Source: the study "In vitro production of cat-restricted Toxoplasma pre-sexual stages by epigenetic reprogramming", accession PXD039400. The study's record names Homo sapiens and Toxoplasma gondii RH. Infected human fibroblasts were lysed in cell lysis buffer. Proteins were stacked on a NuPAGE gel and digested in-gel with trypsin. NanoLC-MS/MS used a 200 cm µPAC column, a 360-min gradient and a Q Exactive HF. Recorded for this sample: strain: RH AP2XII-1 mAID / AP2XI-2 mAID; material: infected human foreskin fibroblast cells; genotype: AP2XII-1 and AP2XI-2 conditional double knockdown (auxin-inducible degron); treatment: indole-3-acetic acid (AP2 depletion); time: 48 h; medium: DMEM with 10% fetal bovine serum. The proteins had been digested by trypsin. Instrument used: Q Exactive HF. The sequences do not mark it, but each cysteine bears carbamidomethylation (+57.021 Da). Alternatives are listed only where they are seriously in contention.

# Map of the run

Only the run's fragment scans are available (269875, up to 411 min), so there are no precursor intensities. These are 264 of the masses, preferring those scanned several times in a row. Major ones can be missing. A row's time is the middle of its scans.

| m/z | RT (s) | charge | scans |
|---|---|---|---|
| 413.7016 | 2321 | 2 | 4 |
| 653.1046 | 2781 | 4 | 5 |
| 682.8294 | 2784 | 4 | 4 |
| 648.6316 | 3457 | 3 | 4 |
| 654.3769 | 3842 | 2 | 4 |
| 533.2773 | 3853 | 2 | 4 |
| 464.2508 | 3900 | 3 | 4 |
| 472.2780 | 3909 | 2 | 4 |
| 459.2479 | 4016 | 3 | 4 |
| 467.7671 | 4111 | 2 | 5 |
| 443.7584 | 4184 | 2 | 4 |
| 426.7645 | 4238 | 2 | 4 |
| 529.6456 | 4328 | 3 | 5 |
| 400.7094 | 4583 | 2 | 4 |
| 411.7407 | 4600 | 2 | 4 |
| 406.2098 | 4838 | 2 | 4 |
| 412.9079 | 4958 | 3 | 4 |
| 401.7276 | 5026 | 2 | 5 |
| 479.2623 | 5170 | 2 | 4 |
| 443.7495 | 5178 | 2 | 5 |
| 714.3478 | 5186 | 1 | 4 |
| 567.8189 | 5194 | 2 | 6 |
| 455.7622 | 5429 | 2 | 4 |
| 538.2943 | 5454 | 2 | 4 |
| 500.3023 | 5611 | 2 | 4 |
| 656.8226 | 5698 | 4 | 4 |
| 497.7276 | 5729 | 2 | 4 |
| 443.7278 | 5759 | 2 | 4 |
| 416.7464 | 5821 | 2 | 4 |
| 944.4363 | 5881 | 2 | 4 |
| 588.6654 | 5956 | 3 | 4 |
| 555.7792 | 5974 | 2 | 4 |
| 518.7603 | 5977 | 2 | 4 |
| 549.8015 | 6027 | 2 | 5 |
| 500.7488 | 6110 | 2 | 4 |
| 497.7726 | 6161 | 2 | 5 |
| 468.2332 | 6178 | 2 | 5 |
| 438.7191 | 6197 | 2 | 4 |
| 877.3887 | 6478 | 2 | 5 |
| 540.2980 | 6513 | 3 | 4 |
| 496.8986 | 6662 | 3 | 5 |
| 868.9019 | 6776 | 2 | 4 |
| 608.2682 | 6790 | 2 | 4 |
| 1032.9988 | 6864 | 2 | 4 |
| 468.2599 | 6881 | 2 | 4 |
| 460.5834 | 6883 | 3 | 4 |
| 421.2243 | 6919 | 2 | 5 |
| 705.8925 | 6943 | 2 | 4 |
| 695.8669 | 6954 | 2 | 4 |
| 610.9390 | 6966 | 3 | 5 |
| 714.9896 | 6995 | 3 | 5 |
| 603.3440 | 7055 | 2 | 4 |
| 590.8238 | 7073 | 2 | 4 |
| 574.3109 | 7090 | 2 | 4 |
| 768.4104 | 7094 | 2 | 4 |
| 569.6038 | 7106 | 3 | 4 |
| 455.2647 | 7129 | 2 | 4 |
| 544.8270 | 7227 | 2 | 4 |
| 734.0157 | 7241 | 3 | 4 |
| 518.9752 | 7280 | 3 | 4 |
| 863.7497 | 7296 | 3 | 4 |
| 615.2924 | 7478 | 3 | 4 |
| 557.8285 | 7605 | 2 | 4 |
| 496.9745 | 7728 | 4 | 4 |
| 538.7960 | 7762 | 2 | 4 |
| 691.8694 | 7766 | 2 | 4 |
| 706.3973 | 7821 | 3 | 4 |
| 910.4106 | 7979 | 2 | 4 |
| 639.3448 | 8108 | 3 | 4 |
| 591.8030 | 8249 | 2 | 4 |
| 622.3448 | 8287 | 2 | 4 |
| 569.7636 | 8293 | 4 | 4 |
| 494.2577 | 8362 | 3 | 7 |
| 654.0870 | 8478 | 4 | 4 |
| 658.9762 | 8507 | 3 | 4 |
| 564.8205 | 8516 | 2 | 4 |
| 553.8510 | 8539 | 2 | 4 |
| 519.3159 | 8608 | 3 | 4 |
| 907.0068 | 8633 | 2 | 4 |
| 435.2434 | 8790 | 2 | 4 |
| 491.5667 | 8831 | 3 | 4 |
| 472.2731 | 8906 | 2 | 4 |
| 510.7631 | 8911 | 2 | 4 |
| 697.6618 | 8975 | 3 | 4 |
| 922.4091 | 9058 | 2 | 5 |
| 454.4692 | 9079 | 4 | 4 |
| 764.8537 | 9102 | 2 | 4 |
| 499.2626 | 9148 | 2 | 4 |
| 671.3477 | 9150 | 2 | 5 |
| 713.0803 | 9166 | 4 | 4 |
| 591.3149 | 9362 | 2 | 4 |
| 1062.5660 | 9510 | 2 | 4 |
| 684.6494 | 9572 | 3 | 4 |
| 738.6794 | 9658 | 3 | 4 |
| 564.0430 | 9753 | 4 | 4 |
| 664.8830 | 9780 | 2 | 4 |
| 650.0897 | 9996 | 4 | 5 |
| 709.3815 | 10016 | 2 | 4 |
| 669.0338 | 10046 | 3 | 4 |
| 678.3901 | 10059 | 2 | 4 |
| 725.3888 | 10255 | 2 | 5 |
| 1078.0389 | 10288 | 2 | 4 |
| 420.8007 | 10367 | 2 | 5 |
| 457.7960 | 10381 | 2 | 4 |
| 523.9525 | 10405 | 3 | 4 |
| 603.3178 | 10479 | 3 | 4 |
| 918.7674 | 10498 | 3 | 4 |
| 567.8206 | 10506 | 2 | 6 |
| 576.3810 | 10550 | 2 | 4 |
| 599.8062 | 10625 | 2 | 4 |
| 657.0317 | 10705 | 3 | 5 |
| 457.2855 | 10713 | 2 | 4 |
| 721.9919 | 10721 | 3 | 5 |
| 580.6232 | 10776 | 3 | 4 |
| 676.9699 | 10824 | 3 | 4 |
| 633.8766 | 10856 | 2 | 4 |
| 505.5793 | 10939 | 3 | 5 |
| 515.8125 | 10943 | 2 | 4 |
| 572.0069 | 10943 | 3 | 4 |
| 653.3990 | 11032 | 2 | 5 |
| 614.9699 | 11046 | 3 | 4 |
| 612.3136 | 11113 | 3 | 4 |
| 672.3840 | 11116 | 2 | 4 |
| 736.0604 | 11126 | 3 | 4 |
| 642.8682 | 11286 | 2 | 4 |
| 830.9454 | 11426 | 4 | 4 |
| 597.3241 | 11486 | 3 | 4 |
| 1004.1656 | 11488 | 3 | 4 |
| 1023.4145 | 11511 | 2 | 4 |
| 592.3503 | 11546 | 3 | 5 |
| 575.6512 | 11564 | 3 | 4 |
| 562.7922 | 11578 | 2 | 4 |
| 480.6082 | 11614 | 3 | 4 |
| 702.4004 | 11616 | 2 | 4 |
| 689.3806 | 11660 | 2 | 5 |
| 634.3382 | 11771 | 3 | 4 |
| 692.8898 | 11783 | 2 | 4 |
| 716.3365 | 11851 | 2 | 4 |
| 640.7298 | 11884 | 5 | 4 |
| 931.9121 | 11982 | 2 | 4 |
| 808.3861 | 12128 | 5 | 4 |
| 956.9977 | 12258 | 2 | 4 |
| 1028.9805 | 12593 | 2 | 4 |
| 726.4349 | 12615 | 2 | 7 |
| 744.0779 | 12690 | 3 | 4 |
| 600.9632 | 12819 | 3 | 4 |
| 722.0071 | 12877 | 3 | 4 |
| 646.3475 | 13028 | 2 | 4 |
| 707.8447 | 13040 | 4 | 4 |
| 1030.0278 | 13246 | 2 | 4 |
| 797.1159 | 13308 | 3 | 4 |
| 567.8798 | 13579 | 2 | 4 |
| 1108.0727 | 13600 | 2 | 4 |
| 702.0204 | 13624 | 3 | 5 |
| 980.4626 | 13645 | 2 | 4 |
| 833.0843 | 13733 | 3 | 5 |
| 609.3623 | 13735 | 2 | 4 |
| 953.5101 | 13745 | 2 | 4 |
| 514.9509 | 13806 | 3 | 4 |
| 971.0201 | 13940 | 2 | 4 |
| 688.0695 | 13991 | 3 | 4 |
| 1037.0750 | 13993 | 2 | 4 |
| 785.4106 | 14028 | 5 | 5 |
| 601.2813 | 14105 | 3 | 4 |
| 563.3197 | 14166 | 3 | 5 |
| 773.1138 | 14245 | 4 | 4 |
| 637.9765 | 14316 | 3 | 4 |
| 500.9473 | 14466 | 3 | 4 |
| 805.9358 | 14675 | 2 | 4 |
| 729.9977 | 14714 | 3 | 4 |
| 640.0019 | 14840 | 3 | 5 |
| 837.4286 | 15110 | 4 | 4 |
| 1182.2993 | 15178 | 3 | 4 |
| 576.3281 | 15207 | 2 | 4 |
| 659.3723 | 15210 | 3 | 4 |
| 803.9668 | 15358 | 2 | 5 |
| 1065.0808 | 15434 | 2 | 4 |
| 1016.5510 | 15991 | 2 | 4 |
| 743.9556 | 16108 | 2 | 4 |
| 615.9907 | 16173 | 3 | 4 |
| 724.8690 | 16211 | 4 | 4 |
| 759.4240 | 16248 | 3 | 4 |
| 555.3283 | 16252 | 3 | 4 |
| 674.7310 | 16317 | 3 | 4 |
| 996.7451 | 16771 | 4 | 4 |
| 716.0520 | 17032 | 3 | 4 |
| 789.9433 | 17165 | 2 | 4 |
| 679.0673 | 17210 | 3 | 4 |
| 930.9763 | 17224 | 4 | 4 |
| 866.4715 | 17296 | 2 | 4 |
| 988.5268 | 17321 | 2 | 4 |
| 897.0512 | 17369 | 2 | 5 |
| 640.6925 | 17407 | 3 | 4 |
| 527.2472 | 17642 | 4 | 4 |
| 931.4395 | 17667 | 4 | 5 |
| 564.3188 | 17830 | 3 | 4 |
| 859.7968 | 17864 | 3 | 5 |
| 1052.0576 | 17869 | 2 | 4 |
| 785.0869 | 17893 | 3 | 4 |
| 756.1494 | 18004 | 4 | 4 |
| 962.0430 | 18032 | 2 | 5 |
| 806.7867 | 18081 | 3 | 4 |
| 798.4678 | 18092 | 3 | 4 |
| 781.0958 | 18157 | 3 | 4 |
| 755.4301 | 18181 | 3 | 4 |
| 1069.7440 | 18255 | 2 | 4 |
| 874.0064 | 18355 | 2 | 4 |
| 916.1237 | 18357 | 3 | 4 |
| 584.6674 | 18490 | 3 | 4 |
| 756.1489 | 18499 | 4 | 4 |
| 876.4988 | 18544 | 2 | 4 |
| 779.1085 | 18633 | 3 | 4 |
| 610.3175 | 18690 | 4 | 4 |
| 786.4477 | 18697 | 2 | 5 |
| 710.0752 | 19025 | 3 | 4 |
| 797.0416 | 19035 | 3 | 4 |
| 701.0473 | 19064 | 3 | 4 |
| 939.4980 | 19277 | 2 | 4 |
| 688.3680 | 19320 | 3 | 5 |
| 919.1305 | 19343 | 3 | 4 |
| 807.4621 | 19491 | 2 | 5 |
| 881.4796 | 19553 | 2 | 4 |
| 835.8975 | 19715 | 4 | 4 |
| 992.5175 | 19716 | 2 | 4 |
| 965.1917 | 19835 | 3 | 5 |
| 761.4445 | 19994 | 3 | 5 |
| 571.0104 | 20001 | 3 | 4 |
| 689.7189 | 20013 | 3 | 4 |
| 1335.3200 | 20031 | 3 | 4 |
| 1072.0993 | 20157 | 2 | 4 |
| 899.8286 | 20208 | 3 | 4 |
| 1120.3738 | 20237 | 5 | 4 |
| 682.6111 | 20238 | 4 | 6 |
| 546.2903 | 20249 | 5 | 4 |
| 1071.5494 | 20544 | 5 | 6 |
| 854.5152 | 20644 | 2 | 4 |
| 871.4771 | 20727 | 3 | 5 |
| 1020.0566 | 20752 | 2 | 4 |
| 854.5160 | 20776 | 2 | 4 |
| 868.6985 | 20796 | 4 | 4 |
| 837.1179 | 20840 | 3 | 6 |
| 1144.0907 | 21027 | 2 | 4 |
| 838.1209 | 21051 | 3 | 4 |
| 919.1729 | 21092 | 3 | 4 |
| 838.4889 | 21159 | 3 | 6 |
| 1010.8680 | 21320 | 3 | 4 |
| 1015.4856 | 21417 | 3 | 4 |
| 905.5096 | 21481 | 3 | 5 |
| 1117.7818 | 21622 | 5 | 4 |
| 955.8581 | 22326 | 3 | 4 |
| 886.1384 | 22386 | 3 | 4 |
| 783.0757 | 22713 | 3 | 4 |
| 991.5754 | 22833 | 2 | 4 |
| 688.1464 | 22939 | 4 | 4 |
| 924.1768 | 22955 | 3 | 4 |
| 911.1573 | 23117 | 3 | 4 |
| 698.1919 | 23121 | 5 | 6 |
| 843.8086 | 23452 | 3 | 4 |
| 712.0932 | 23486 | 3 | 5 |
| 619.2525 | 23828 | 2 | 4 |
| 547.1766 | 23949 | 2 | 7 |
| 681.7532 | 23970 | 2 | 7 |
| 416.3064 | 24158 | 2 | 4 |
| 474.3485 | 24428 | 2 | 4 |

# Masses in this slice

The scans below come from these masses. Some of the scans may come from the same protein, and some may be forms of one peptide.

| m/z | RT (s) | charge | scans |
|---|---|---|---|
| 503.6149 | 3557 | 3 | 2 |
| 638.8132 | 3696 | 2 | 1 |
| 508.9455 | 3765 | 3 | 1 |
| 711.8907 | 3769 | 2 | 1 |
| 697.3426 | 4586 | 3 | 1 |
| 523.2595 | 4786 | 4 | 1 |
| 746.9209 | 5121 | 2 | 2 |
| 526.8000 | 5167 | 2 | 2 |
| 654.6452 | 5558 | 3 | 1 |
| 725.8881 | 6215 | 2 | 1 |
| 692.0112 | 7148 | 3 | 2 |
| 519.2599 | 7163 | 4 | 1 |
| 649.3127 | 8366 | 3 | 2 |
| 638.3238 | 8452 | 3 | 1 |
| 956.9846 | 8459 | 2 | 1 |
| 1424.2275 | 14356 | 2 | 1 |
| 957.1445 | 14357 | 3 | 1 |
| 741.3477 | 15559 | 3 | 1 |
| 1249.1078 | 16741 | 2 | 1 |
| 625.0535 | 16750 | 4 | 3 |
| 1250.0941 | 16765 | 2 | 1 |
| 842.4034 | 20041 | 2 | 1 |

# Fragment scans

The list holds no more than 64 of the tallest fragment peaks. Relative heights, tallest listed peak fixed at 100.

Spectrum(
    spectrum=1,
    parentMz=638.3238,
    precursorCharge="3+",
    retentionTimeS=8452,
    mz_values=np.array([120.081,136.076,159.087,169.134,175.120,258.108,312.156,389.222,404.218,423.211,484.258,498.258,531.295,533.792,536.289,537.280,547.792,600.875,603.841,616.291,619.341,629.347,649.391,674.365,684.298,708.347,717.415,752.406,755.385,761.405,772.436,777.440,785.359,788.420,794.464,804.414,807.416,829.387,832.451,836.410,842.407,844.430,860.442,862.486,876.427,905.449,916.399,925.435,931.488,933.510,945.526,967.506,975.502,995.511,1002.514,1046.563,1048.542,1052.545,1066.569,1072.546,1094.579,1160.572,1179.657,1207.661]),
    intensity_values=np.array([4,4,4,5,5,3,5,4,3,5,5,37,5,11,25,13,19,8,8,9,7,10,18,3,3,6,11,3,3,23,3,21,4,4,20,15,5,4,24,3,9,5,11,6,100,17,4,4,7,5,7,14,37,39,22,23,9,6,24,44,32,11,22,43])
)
Top candidate: RHEILQW(+31.99)VLQTDSQQ
Confidence: 90%
Ions assigned: 258.108 y2-NH3 | 389.222 b6++ | 423.211 b3 | 498.258 b7++ | 547.792 b8++ | 777.440 b6 | 995.511 b7 | 1094.579 b8 | 1207.661 b9

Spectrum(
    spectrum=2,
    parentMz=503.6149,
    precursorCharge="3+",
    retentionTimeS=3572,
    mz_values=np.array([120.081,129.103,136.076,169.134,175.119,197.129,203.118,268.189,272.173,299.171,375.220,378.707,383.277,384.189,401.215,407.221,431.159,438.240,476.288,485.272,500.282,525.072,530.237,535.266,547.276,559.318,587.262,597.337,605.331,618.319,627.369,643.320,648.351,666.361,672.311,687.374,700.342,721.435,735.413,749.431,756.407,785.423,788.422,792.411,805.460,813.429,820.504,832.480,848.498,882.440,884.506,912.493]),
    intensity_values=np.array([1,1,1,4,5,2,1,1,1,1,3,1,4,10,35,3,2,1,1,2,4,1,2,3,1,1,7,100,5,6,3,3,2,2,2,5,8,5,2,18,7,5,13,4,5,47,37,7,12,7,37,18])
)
Top candidate: LLRPM(+15.99)EGVPVPER
Confidence: 99%
Ions assigned: 169.134 int. VP-CO | 175.119 y1 | 197.129 int. VP | 299.171 y5++ | 378.707 b6++ | 383.277 b3 | 384.189 y3-NH3 | 401.215 y3 | 407.221 b7++ | 431.159 int. PM(+15.99)EG | 500.282 y4 | 530.237 int. RPM(+15.99)E | 597.337 y5 | 627.369 b5 | 735.413 y7-H2O | 749.431 b7-CH4SO | 756.407 b6 | 813.429 b7 | 848.498 b8-CH4SO | 884.506 a8 | 912.493 b8

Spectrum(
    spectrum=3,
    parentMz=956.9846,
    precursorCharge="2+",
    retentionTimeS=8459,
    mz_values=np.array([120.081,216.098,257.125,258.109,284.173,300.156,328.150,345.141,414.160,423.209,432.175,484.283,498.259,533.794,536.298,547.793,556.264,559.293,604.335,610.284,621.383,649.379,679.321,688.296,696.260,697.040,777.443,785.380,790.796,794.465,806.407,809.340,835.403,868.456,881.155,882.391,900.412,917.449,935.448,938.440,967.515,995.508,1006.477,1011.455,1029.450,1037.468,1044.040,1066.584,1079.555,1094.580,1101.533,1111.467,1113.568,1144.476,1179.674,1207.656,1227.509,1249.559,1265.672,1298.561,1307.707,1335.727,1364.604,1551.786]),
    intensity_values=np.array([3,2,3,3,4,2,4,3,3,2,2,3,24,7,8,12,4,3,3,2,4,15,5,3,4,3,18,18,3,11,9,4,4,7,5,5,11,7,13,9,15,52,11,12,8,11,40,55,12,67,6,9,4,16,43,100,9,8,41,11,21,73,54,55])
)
Same neutral mass as scan 1, in a different charge state and at about the same time. Recurring here: that scan's b3, b6, b7, b7++, b8, b8++ and b9.
Top candidate: RHEILQW(+31.99)VLQTDSQQ
Confidence: 90%
Ions assigned: 216.098 int. SQ | 257.125 y2-H2O | 258.109 y2-NH3 | 345.141 y3-NH3 | 423.209 b3 | 432.175 int. QTDS | 498.259 b7++ | 536.298 b4 | 547.793 b8++ | 559.293 int. LQW(+31.99)V | 604.335 b9++ | 621.383 a5 | 649.379 b5 | 688.296 y6-H2O | 777.443 b6 | 967.515 a7 | 995.508 b7 | 1066.584 a8 | 1094.580 b8 | 1179.674 a9 | 1207.656 b9 | 1335.727 b10 | 1551.786 b12

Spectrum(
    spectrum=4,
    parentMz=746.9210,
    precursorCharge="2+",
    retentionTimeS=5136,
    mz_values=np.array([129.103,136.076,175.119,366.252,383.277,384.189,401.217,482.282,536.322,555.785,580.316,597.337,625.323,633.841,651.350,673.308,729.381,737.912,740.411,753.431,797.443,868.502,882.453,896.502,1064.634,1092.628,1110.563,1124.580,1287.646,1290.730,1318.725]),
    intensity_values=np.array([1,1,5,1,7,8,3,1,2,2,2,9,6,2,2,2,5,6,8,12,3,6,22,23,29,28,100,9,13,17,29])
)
Against scan 2, this peptide measures about 16.00 Da lighter. The peaks in common include that scan's b3, y1, y3 and y5. Moved by the same mass: scan 2's b6 to 740.411, b7 to 797.443, b8 to 896.502.
Top candidate: LLRPMEGVPVPER
Confidence: 99%
Ions assigned: 175.119 y1 | 366.252 b3-NH3 | 383.277 b3 | 384.189 y3-NH3 | 401.217 y3 | 555.785 y10++ | 580.316 y5-NH3 | 597.337 y5 | 625.323 y11-NH3++ | 633.841 y11++ | 651.350 b12-NH3++ | 737.912 precursor-H2O++ | 740.411 b6 | 753.431 y7 | 797.443 b7 | 896.502 b8 | 1064.634 a10 | 1092.628 b10 | 1110.563 y10 | 1290.730 a12 | 1318.725 b12

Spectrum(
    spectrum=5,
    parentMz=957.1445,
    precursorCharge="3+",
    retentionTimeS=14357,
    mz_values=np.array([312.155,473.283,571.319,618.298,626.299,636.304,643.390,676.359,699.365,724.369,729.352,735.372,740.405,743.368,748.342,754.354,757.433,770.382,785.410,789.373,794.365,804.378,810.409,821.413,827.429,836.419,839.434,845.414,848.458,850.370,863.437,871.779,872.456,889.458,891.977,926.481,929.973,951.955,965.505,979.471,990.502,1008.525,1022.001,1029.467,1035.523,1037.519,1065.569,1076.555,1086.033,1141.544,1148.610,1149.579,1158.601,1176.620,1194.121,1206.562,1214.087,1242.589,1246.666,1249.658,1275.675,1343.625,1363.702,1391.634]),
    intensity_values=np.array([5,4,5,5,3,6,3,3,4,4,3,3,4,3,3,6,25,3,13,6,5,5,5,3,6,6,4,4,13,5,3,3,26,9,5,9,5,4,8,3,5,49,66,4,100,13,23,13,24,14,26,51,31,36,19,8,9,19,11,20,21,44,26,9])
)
Top candidate: no reliable match

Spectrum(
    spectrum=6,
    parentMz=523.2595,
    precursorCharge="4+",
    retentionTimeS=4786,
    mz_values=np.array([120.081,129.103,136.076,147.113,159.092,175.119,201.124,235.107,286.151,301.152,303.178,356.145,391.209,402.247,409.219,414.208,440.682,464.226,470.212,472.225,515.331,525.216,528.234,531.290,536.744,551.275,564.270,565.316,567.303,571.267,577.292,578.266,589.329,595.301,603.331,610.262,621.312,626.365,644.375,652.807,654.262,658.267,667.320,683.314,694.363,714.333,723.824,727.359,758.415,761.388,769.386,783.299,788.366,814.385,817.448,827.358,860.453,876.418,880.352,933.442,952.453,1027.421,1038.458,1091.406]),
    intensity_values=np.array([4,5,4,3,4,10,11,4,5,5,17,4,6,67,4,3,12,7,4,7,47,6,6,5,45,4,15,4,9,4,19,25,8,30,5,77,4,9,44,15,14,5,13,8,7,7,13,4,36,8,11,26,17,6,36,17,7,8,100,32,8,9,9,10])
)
Top candidate: KGDWGNREEM(+15.99)INELVQR
Confidence: 99%
Ions assigned: 159.092 immonium W | 175.119 y1 | 286.151 y2-NH3 | 301.152 b3 | 303.178 y2 | 402.247 y3 | 472.225 b8++ | 515.331 y4 | 528.234 b9-NH3++ | 536.744 b9++ | 610.262 b10++ | 626.365 y5-H2O | 644.375 y5 | 723.824 b12++ | 758.415 y6

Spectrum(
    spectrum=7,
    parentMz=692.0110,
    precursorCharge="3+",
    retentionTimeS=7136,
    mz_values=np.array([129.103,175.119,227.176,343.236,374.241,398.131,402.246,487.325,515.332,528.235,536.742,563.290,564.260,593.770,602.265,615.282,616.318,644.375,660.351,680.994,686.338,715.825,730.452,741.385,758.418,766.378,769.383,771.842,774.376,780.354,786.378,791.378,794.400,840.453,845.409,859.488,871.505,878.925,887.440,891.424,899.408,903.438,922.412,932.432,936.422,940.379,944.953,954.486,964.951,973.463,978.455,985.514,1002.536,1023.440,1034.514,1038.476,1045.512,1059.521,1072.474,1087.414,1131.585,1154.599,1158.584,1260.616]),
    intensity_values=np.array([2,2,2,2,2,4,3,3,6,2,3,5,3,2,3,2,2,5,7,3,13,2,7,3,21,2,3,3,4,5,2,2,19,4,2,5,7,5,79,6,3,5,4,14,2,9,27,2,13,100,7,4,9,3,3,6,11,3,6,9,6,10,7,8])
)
Compared with scan 6, this peptide measures about 16.00 Da lighter. The peaks in common include that scan's b9++, y1, y3, y4, y5 and y6. Shifted by that mass, divided by the ion's charge: scan 6's b10++ to 602.265, b12++ to 715.825.
Top candidate: KGDWGNREEMINELVQR
Confidence: 99%
Ions assigned: 175.119 y1 | 402.246 y3 | 515.332 y4 | 528.235 b9-NH3++ | 536.742 b9++ | 602.265 b10++ | 644.375 y5 | 686.338 precursor-NH3+++ | 715.825 b12++ | 741.385 y6-NH3 | 758.418 y6 | 771.842 b13-NH3++ | 780.354 b13++ | 794.400 y13++ | 871.505 y7 | 878.925 y14-NH3++ | 887.440 y14++ | 944.953 y15++ | 964.951 y16-NH3++ | 973.463 y16++ | 985.514 y8-NH3 | 1002.536 y8 | 1072.474 b9 | 1131.585 y9 | 1260.616 y10

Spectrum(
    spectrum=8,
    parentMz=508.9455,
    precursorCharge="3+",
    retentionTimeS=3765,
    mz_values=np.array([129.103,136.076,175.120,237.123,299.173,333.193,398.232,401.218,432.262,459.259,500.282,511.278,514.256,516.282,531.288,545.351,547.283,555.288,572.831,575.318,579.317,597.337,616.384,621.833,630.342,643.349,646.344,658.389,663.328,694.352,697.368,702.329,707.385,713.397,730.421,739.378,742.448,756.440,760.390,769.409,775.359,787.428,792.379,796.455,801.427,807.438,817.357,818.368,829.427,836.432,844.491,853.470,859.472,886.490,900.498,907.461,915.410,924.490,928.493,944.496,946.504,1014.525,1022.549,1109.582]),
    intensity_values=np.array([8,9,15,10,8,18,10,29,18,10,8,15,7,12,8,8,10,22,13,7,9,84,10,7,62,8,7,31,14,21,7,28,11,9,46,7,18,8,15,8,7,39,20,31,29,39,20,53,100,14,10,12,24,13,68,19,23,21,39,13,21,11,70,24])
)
Relative to scan 4, the neutral mass is about 31.99 Da heavier. Recurring here: scan 4's y1, y3 and y5. Shifted by that mass: scan 4's b7 to 829.427, b8 to 928.493.
Top candidate: LLRPM(+31.99)EGVPVPER
Confidence: 85%
Ions assigned: 175.120 y1 | 299.173 y5++ | 401.218 y3 | 500.282 y4 | 597.337 y5 | 697.368 y12-H2O++ | 801.427 a7 | 829.427 b7 | 900.498 a8 | 928.493 b8

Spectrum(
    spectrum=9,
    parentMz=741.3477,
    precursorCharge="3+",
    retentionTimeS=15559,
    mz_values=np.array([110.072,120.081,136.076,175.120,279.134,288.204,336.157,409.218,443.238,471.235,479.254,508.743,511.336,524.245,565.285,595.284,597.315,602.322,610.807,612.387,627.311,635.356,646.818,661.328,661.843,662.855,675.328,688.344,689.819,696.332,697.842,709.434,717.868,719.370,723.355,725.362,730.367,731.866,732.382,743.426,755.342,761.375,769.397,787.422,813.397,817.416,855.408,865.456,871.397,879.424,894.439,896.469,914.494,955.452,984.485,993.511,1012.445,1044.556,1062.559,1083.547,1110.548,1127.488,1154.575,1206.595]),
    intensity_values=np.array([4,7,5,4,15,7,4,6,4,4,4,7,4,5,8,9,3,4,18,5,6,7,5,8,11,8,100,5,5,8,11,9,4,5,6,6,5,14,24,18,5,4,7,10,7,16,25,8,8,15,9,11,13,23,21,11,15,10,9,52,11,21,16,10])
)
Top candidate: YGIHGVEDLVHEIYTCGPY
Confidence: 99%
Ions assigned: 110.072 immonium H | 136.076 immonium Y | 279.134 y2 | 336.157 y3 | 443.238 a4 | 471.235 b4 | 610.807 b11++ | 675.328 b12++ | 731.866 b13++ | 813.397 b14++ | 871.397 b8 | 984.485 b9 | 1083.547 b10

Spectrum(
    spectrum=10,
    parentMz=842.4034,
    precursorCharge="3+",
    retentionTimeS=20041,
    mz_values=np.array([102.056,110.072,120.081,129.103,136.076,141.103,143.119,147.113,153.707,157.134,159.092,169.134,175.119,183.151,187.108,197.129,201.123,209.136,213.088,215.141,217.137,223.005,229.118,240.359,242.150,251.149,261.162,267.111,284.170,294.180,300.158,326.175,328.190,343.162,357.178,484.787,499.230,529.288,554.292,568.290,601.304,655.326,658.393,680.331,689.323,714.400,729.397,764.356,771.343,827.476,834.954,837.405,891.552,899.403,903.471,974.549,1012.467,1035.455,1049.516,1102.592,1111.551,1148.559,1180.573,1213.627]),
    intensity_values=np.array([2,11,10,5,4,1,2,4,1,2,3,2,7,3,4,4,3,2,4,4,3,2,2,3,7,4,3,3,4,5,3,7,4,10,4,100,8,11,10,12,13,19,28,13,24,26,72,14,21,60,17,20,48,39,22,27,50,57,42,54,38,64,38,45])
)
Top candidate: (+27.99)-YGIHGVEDLVHEIYTCGPYFK
Confidence: 65%
Ions assigned: 102.056 immonium E | 110.072 immonium H | 120.081 immonium F | 129.103 y1-H2O | 136.076 immonium Y | 147.113 y1 | 294.180 y2 | 499.230 b4 | 554.292 y4 | 655.326 b6 | 680.331 b12-H2O++ | 689.323 b12++ | 771.343 y6 | 899.403 b8 | 1012.467 b9 | 1035.455 y8 | 1111.551 b10 | 1148.559 y9

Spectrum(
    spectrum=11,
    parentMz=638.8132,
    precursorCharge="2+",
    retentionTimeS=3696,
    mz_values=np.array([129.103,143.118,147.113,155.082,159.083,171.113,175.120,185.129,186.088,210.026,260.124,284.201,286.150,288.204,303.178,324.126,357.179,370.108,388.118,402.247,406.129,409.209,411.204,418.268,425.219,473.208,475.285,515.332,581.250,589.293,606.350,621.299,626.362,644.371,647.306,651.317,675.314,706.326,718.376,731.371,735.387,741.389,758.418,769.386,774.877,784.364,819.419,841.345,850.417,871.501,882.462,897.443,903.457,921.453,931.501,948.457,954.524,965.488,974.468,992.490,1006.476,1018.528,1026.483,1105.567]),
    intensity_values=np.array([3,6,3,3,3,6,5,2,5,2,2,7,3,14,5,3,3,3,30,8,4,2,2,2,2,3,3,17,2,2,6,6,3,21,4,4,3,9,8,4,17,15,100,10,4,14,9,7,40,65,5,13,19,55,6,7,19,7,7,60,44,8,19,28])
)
Compared with scan 6, this peptide measures about 813.40 Da lighter. The peaks in common include that scan's y1, y2, y3, y4, y5 and y6.
Top candidate: EEM(+15.99)INELVQR
Confidence: 99%
Ions assigned: 175.120 y1 | 286.150 y2-NH3 | 303.178 y2 | 357.179 int. INE | 388.118 b3-H2O | 402.247 y3 | 406.129 b3 | 515.332 y4 | 626.362 y5-H2O | 644.371 y5 | 741.389 y6-NH3 | 758.418 y6 | 871.501 y7
Probable second peptide in the scan: GILAADESTGTIK, charge 2, m/z 638.35; its peaks: 147.113 y1 | 171.113 b2 | 418.268 y4 | 606.350 y6 | 735.387 y7 | 850.417 y8 | 921.453 y9 | 992.490 y10

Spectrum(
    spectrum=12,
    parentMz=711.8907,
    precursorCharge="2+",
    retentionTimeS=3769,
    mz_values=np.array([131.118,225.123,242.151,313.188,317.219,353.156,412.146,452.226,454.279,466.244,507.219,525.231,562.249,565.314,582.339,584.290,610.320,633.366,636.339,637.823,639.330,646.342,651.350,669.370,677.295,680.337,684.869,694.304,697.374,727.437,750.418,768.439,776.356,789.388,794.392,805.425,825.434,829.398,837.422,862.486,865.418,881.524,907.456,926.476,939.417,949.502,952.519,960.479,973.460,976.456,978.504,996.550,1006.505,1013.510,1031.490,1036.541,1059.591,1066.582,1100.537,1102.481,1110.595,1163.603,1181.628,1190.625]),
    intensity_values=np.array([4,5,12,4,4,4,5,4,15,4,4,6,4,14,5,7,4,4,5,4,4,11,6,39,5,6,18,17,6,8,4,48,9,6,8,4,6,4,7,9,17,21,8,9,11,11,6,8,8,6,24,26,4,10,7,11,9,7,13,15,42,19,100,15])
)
Top candidate: LQANDIVSQHLGK
Confidence: 99%
Ions assigned: 225.123 b2-NH3 | 242.151 b2 | 313.188 b3 | 317.219 y3 | 353.156 int. SQH | 452.226 int. VSQH | 454.279 y4 | 466.244 int. SQHL | 525.231 b5-NH3 | 565.314 y5-NH3 | 582.339 y5 | 646.342 y12-H2O++ | 669.370 y6 | 768.439 y7 | 881.524 y8 | 996.550 y9 | 1110.595 y10 | 1181.628 y11

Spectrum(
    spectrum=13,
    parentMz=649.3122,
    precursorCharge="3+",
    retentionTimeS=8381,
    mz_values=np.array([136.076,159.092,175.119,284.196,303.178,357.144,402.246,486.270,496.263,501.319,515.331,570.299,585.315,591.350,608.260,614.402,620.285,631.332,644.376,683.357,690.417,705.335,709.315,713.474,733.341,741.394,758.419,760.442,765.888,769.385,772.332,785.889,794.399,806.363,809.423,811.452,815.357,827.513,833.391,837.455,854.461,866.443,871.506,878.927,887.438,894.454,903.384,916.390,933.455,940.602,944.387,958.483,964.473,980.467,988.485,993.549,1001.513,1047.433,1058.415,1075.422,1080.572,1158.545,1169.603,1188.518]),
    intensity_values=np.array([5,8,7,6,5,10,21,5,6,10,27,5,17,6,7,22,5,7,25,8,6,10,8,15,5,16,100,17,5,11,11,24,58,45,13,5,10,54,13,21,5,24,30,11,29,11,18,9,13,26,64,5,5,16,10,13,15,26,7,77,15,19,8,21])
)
Compared with scan 7, the neutral mass is about 128.10 Da lighter. Shared peaks include that scan's y1, y3, y4, y5, y6, y7, y13++ and y14++. Moved by the same mass: scan 7's b9 to 944.387 (b8 here).
Top candidate: GDWGNREEMINELVQR
Confidence: 99%
Ions assigned: 159.092 immonium W | 175.119 y1 | 303.178 y2 | 402.246 y3 | 515.331 y4 | 644.376 y5 | 741.394 y6-NH3 | 758.419 y6 | 765.888 y12++ | 785.889 y13-NH3++ | 794.399 y13++ | 871.506 y7 | 878.927 y14-NH3++ | 887.438 y14++ | 916.390 a8 | 944.387 b8 | 1047.433 a9 | 1058.415 b9-NH3 | 1075.422 b9 | 1188.518 b10

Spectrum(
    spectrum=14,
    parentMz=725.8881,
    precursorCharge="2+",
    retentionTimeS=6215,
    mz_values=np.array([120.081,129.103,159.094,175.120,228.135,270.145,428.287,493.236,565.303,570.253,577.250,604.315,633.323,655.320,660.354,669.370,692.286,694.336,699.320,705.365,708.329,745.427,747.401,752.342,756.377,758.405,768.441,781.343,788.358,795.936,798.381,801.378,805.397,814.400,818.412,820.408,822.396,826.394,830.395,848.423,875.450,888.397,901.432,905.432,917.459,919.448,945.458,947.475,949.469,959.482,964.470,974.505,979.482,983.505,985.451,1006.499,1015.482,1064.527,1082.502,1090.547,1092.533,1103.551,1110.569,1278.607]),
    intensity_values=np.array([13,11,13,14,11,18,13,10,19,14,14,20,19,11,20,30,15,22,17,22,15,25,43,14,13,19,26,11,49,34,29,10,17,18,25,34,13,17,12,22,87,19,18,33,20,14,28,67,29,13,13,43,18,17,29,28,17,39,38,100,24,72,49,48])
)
Top candidate: (+27.99)-LQANDIVSQHLGK
Confidence: 40%
Ions assigned: 129.103 y1-H2O | 270.145 b2 | 570.253 b5 | 669.370 y6 | 768.441 y7 | 979.482 b9-H2O

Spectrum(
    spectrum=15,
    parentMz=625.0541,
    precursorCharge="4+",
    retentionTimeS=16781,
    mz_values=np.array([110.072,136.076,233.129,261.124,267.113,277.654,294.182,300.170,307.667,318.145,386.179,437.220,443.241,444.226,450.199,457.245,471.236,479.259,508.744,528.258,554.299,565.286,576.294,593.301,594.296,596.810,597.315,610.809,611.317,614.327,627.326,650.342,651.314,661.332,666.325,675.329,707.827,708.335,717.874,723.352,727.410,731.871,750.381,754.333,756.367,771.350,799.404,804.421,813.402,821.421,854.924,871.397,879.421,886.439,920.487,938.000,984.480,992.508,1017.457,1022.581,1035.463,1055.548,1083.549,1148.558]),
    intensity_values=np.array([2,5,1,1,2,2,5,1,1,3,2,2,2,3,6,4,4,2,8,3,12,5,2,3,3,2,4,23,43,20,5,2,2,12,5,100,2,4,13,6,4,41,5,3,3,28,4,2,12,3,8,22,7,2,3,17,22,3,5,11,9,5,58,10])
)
Relative to scan 9, this peptide measures about 275.17 Da heavier. Shared peaks include that scan's b4, b8, b9, b10, b11++, b12++, b13++ and b14++. Shifted by that mass: scan 9's y2 to 554.299 (y4 here), y3 to 611.317 (y5 here).
Top candidate: YGIHGVEDLVHEIYTCGPYFK
Confidence: 99%
Ions assigned: 110.072 immonium H | 136.076 immonium Y | 233.129 int. PY-CO | 261.124 int. PY | 277.654 y4++ | 294.182 y2 | 318.145 int. GPY | 386.179 y6++ | 443.241 a4 | 457.245 y3 | 471.236 b4 | 479.259 int. LVHE | 528.258 b5 | 554.299 y4 | 594.296 y5-NH3 | 610.809 b11++ | 611.317 y5 | 627.326 b6 | 666.325 b12-H2O++ | 675.329 b12++ | 707.827 y11++ | 731.871 b13++ | 756.367 b7 | 771.350 y6 | 813.402 b14++ | 854.924 b15-H2O++ | 871.397 b8 | 984.480 b9 | 1017.457 y8-H2O | 1035.463 y8 | 1055.548 a10 | 1083.549 b10

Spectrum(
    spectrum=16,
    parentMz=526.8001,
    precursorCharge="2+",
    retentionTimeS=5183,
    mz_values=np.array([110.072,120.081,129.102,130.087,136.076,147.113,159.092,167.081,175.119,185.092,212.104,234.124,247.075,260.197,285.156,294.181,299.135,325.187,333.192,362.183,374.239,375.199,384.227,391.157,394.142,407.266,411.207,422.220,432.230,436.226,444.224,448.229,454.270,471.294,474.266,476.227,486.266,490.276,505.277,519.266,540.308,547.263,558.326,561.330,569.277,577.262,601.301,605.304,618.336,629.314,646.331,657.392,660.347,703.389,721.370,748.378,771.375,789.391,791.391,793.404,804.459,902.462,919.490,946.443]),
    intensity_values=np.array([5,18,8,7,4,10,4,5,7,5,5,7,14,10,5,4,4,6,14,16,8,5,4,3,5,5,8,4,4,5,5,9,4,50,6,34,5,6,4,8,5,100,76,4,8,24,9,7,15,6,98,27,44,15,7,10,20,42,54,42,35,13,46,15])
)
Top candidate: (-17.03)-QLHNAVFIK
Confidence: 99%
Ions assigned: 110.072 immonium H | 120.081 immonium F | 129.102 y1-H2O | 130.087 y1-NH3 | 147.113 y1 | 260.197 y2 | 285.156 int. NAV | 362.183 b3 | 407.266 y3 | 448.229 a4 | 476.227 b4 | 519.266 a5 | 547.263 b5 | 618.336 a6 | 646.331 b6 | 793.404 b7

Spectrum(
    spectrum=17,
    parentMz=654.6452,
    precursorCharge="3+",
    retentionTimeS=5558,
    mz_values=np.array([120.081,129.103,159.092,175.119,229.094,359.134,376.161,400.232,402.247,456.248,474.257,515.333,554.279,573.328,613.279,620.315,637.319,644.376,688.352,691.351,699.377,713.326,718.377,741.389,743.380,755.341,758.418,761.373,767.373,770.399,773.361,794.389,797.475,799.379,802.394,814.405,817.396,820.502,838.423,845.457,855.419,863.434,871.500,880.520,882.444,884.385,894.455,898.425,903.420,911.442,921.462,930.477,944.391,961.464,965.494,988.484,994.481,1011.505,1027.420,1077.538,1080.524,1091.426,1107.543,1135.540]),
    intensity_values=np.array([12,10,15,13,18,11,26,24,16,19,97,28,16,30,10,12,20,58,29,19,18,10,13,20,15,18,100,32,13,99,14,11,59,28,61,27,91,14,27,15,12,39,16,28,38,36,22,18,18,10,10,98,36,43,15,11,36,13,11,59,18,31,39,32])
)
Relative to scan 13, the neutral mass is about 16.00 Da heavier. The peaks in common include scan 13's b8, y1, y3, y4, y5, y6 and y7. Moved by the same mass, divided by the ion's charge: scan 13's b9 to 1091.426, y13++ to 802.394.
Top candidate: GDWGNREEM(+15.99)INELVQR
Confidence: 99%
Ions assigned: 159.092 immonium W | 175.119 y1 | 359.134 b3 | 402.247 y3 | 456.248 int. NELV | 515.333 y4 | 644.376 y5 | 741.389 y6-NH3 | 758.418 y6 | 770.399 y13-CH4SO++ | 802.394 y13++ | 871.500 y7 | 944.391 b8 | 1027.420 b9-CH4SO | 1091.426 b9
Probable second peptide in the scan: NNFLEDVPTEK, charge 2, m/z 653.32; its peaks: 229.094 b2 | 376.161 b3 | 474.257 y4 | 573.328 y5 | 688.352 y6 | 817.396 y7 | 930.477 y8

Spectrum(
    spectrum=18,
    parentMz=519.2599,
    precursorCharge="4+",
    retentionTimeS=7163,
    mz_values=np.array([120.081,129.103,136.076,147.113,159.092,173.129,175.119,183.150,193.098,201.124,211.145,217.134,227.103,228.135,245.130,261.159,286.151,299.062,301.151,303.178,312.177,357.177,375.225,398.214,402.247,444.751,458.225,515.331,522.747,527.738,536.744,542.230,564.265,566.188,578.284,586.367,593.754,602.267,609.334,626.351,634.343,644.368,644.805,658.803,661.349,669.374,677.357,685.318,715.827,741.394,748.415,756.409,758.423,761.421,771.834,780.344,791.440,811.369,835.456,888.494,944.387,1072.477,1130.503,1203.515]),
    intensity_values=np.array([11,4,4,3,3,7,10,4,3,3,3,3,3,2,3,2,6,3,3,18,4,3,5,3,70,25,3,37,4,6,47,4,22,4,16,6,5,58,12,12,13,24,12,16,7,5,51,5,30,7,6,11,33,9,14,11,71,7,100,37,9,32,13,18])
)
Same neutral mass as scan 7, in a different charge state and at about the same time. Recurring here: scan 7's b10++, b12++, b13++, y1, y3, y4, y5 and y6.
Top candidate: KGDWGNREEMINELVQR
Confidence: 99%
Ions assigned: 159.092 immonium W | 175.119 y1 | 228.135 int. IN | 245.130 int. MI | 286.151 y2-NH3 | 301.151 b3 | 303.178 y2 | 357.177 int. INE | 402.247 y3 | 515.331 y4 | 527.738 b9-H2O++ | 536.744 b9++ | 593.754 b10-NH3++ | 602.267 b10++ | 626.351 y5-H2O | 644.368 y5 | 658.803 b11++ | 715.827 b12++ | 741.394 y6-NH3 | 758.423 y6 | 771.834 b13-NH3++ | 780.344 b13++ | 1072.477 b9 | 1203.515 b10

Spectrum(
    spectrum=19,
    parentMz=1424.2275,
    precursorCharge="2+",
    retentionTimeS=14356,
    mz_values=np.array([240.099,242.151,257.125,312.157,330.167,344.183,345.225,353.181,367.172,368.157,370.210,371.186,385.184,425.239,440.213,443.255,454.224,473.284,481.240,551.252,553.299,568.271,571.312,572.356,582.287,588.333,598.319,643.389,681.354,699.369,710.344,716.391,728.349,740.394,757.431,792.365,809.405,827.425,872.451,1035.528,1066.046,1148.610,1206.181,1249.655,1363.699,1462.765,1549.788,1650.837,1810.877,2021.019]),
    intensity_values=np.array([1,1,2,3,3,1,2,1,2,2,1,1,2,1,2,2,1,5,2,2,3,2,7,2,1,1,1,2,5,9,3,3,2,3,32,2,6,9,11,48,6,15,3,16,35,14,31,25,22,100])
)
Top candidate: VTELQQQPLCTSVNTIYDNAVQGLR
Confidence: 99%
Ions assigned: 242.151 int. LQ | 257.125 int. QQ | 312.157 b3-H2O | 330.167 b3 | 344.183 int. TEL | 345.225 y3 | 370.210 int. LQQ | 385.184 int. QQQ | 425.239 b4-H2O | 443.255 b4 | 473.284 y4 | 553.299 b5-H2O | 571.312 b5 | 572.356 y5 | 643.389 y6 | 681.354 b6-H2O | 699.369 b6 | 757.431 y7 | 827.425 b7 | 872.451 y8 | 1035.528 y9 | 1066.046 y19-H2O++ | 1148.610 y10 | 1249.655 y11 | 1363.699 y12 | 1462.765 y13 | 1549.788 y14 | 1650.837 y15 | 1810.877 y16 | 2021.019 y18

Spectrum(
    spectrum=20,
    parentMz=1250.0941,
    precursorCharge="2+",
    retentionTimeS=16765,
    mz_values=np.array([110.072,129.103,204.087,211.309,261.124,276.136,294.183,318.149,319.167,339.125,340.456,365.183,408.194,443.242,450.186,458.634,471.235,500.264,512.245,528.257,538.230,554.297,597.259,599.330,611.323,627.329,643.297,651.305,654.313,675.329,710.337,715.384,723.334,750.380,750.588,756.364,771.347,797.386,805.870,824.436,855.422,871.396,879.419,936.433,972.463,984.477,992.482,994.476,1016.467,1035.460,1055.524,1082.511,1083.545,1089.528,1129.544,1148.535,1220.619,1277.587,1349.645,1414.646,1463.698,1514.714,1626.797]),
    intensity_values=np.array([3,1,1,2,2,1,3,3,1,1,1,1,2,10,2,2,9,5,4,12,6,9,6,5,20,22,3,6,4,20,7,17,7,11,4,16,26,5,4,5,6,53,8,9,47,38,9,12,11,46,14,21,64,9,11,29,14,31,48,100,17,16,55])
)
Top candidate: YGIHGVEDLVHEIYTCGPYFK at M+2
Confidence: 90%
Ions assigned: 110.072 immonium H | 129.103 y1-H2O | 261.124 int. PY | 294.183 y2 | 408.194 int. PYF | 443.242 a4 | 471.235 b4 | 500.264 a5 | 528.257 b5 | 538.230 int. IYTC | 554.297 y4 | 599.330 a6 | 611.323 y5 | 627.329 b6 | 675.329 b12++ | 756.364 b7 | 771.347 y6 | 871.396 b8 | 972.463 b17++ | 984.477 b9 | 1035.460 y8 | 1082.511 y18++ | 1083.545 b10 | 1148.535 y9 | 1220.619 b11 | 1277.587 y10 | 1349.645 b12 | 1414.646 y11 | 1626.797 y13

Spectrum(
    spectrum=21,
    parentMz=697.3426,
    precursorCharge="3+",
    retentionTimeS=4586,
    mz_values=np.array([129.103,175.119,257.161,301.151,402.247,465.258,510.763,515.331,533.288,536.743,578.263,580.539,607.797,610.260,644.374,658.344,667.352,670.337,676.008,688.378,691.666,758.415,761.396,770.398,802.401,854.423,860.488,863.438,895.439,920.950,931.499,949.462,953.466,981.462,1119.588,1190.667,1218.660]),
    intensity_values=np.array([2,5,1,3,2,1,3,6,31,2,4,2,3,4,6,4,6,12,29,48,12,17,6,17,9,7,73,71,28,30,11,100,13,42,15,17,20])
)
Same neutral mass as scan 6, at another charge, but 3 min earlier. The peaks in common include that scan's b3, b9++, b10++, y1, y3, y4, y5 and y6.
Top candidate: KGDWGNREEM(+15.99)INELVQR
Confidence: 99%
Ions assigned: 175.119 y1 | 301.151 b3 | 402.247 y3 | 515.331 y4 | 536.743 b9++ | 610.260 b10++ | 644.374 y5 | 676.008 precursor-CH4SO+++ | 691.666 precursor-NH3+++ | 758.415 y6 | 770.398 y13-CH4SO++ | 802.401 y13++ | 863.438 y14-CH4SO++ | 895.439 y14++ | 949.462 y16-CH4SO++ | 981.462 y16++

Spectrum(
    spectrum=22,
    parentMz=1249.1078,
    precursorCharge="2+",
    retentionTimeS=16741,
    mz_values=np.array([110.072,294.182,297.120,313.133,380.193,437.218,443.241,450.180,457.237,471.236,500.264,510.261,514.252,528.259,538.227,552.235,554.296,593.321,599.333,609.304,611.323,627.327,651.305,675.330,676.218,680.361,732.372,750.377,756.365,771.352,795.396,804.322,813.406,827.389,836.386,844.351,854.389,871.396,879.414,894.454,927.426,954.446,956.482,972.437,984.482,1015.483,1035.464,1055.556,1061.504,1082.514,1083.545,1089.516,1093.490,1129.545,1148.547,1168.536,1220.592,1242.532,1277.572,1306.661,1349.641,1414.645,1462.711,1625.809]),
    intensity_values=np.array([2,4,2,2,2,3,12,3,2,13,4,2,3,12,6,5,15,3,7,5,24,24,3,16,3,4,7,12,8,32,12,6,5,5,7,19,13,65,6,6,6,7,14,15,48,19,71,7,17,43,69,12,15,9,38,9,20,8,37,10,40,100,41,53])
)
The same neutral mass as scan 15, in a different charge state. Shared peaks include that scan's b12++, b14++, y2, y3, y4, y5, y6 and y8.
Top candidate: YGIHGVEDLVHEIYTCGPYFK
Confidence: 90%
Ions assigned: 110.072 immonium H | 294.182 y2 | 380.193 int. HEI | 443.241 a4 | 457.237 y3 | 471.236 b4 | 500.264 a5 | 528.259 b5 | 554.296 y4 | 599.333 a6 | 609.304 b6-H2O | 611.323 y5 | 627.327 b6 | 675.330 b12++ | 756.365 b7 | 771.352 y6 | 813.406 b14++ | 854.389 y7-H2O | 871.396 b8 | 927.426 y15-NH3++ | 956.482 a9 | 972.437 b17++ | 984.482 b9 | 1035.464 y8 | 1055.556 a10 | 1082.514 y18++ | 1083.545 b10 | 1093.490 b19-H2O++ | 1148.547 y9 | 1220.592 b11 | 1277.572 y10 | 1349.641 b12 | 1414.645 y11 | 1462.711 b13 | 1625.809 b14

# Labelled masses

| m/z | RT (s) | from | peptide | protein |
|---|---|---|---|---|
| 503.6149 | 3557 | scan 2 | LLRPM(+15.99)EGVPVPER | Ribosomal protein RPL7 (B9PIY5) |
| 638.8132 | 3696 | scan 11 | EEM(+15.99)INELVQR | Ribosomal protein RPL7 (B9PIY5) |
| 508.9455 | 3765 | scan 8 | LLRPM(+31.99)EGVPVPER | Ribosomal protein RPL7 (B9PIY5) |
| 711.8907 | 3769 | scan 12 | LQANDIVSQHLGK | Ribosomal protein RPL7 (B9PIY5) |
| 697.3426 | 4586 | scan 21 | KGDWGNREEM(+15.99)INELVQR | Ribosomal protein RPL7 (B9PIY5) |
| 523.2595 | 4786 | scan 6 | KGDWGNREEM(+15.99)INELVQR | Ribosomal protein RPL7 (B9PIY5) |
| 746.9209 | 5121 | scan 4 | LLRPMEGVPVPER | Ribosomal protein RPL7 (B9PIY5) |
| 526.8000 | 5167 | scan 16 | (-17.03)-QLHNAVFIK | Ribosomal protein RPL7 (B9PIY5) |
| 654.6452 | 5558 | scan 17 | GDWGNREEM(+15.99)INELVQR | Ribosomal protein RPL7 (B9PIY5) |
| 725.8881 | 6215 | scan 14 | (+27.99)-LQANDIVSQHLGK (only a guess) | Ribosomal protein RPL7 (B9PIY5), if the peptide is right |
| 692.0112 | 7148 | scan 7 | KGDWGNREEMINELVQR | Ribosomal protein RPL7 (B9PIY5) |
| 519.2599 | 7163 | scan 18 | KGDWGNREEMINELVQR | Ribosomal protein RPL7 (B9PIY5) |
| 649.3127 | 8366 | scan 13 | GDWGNREEMINELVQR | Ribosomal protein RPL7 (B9PIY5) |
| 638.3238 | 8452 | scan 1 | RHEILQW(+31.99)VLQTDSQQ | LRRC59 |
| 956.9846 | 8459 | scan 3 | RHEILQW(+31.99)VLQTDSQQ | LRRC59 |
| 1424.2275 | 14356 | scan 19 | VTELQQQPLCTSVNTIYDNAVQGLR | LRRC59 |
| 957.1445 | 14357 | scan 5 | unknown | - |
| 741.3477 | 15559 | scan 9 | YGIHGVEDLVHEIYTCGPY | Ribosomal protein RPL7 (B9PIY5) |
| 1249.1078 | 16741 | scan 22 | YGIHGVEDLVHEIYTCGPYFK | Ribosomal protein RPL7 (B9PIY5) |
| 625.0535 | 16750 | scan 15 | YGIHGVEDLVHEIYTCGPYFK | Ribosomal protein RPL7 (B9PIY5) |
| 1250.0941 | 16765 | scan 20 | YGIHGVEDLVHEIYTCGPYFK at M+2 | Ribosomal protein RPL7 (B9PIY5) |
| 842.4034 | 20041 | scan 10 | (+27.99)-YGIHGVEDLVHEIYTCGPYFK (uncertain) | Ribosomal protein RPL7 (B9PIY5), if the peptide is right |

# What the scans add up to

- Scans 1, 3 and 19: 2 peptides of Leucine-rich repeat-containing protein 59 (LRRC59, Q96AG4, Homo sapiens). These scans cover residues 268-307 of its 307 residues.
- Scans 2, 4, 6, 7, 8, 9, 11, 12, 13, 15, 16, 17, 18, 20, 21 and 22: 8 peptides of Ribosomal protein RPL7 (TGVEG_314810, B9PIY5, Toxoplasma gondii). These scans cover residues 9-21, 120-128, 177-210 and 240-256 of its 258 residues. Scans 10 and 14 may belong here too.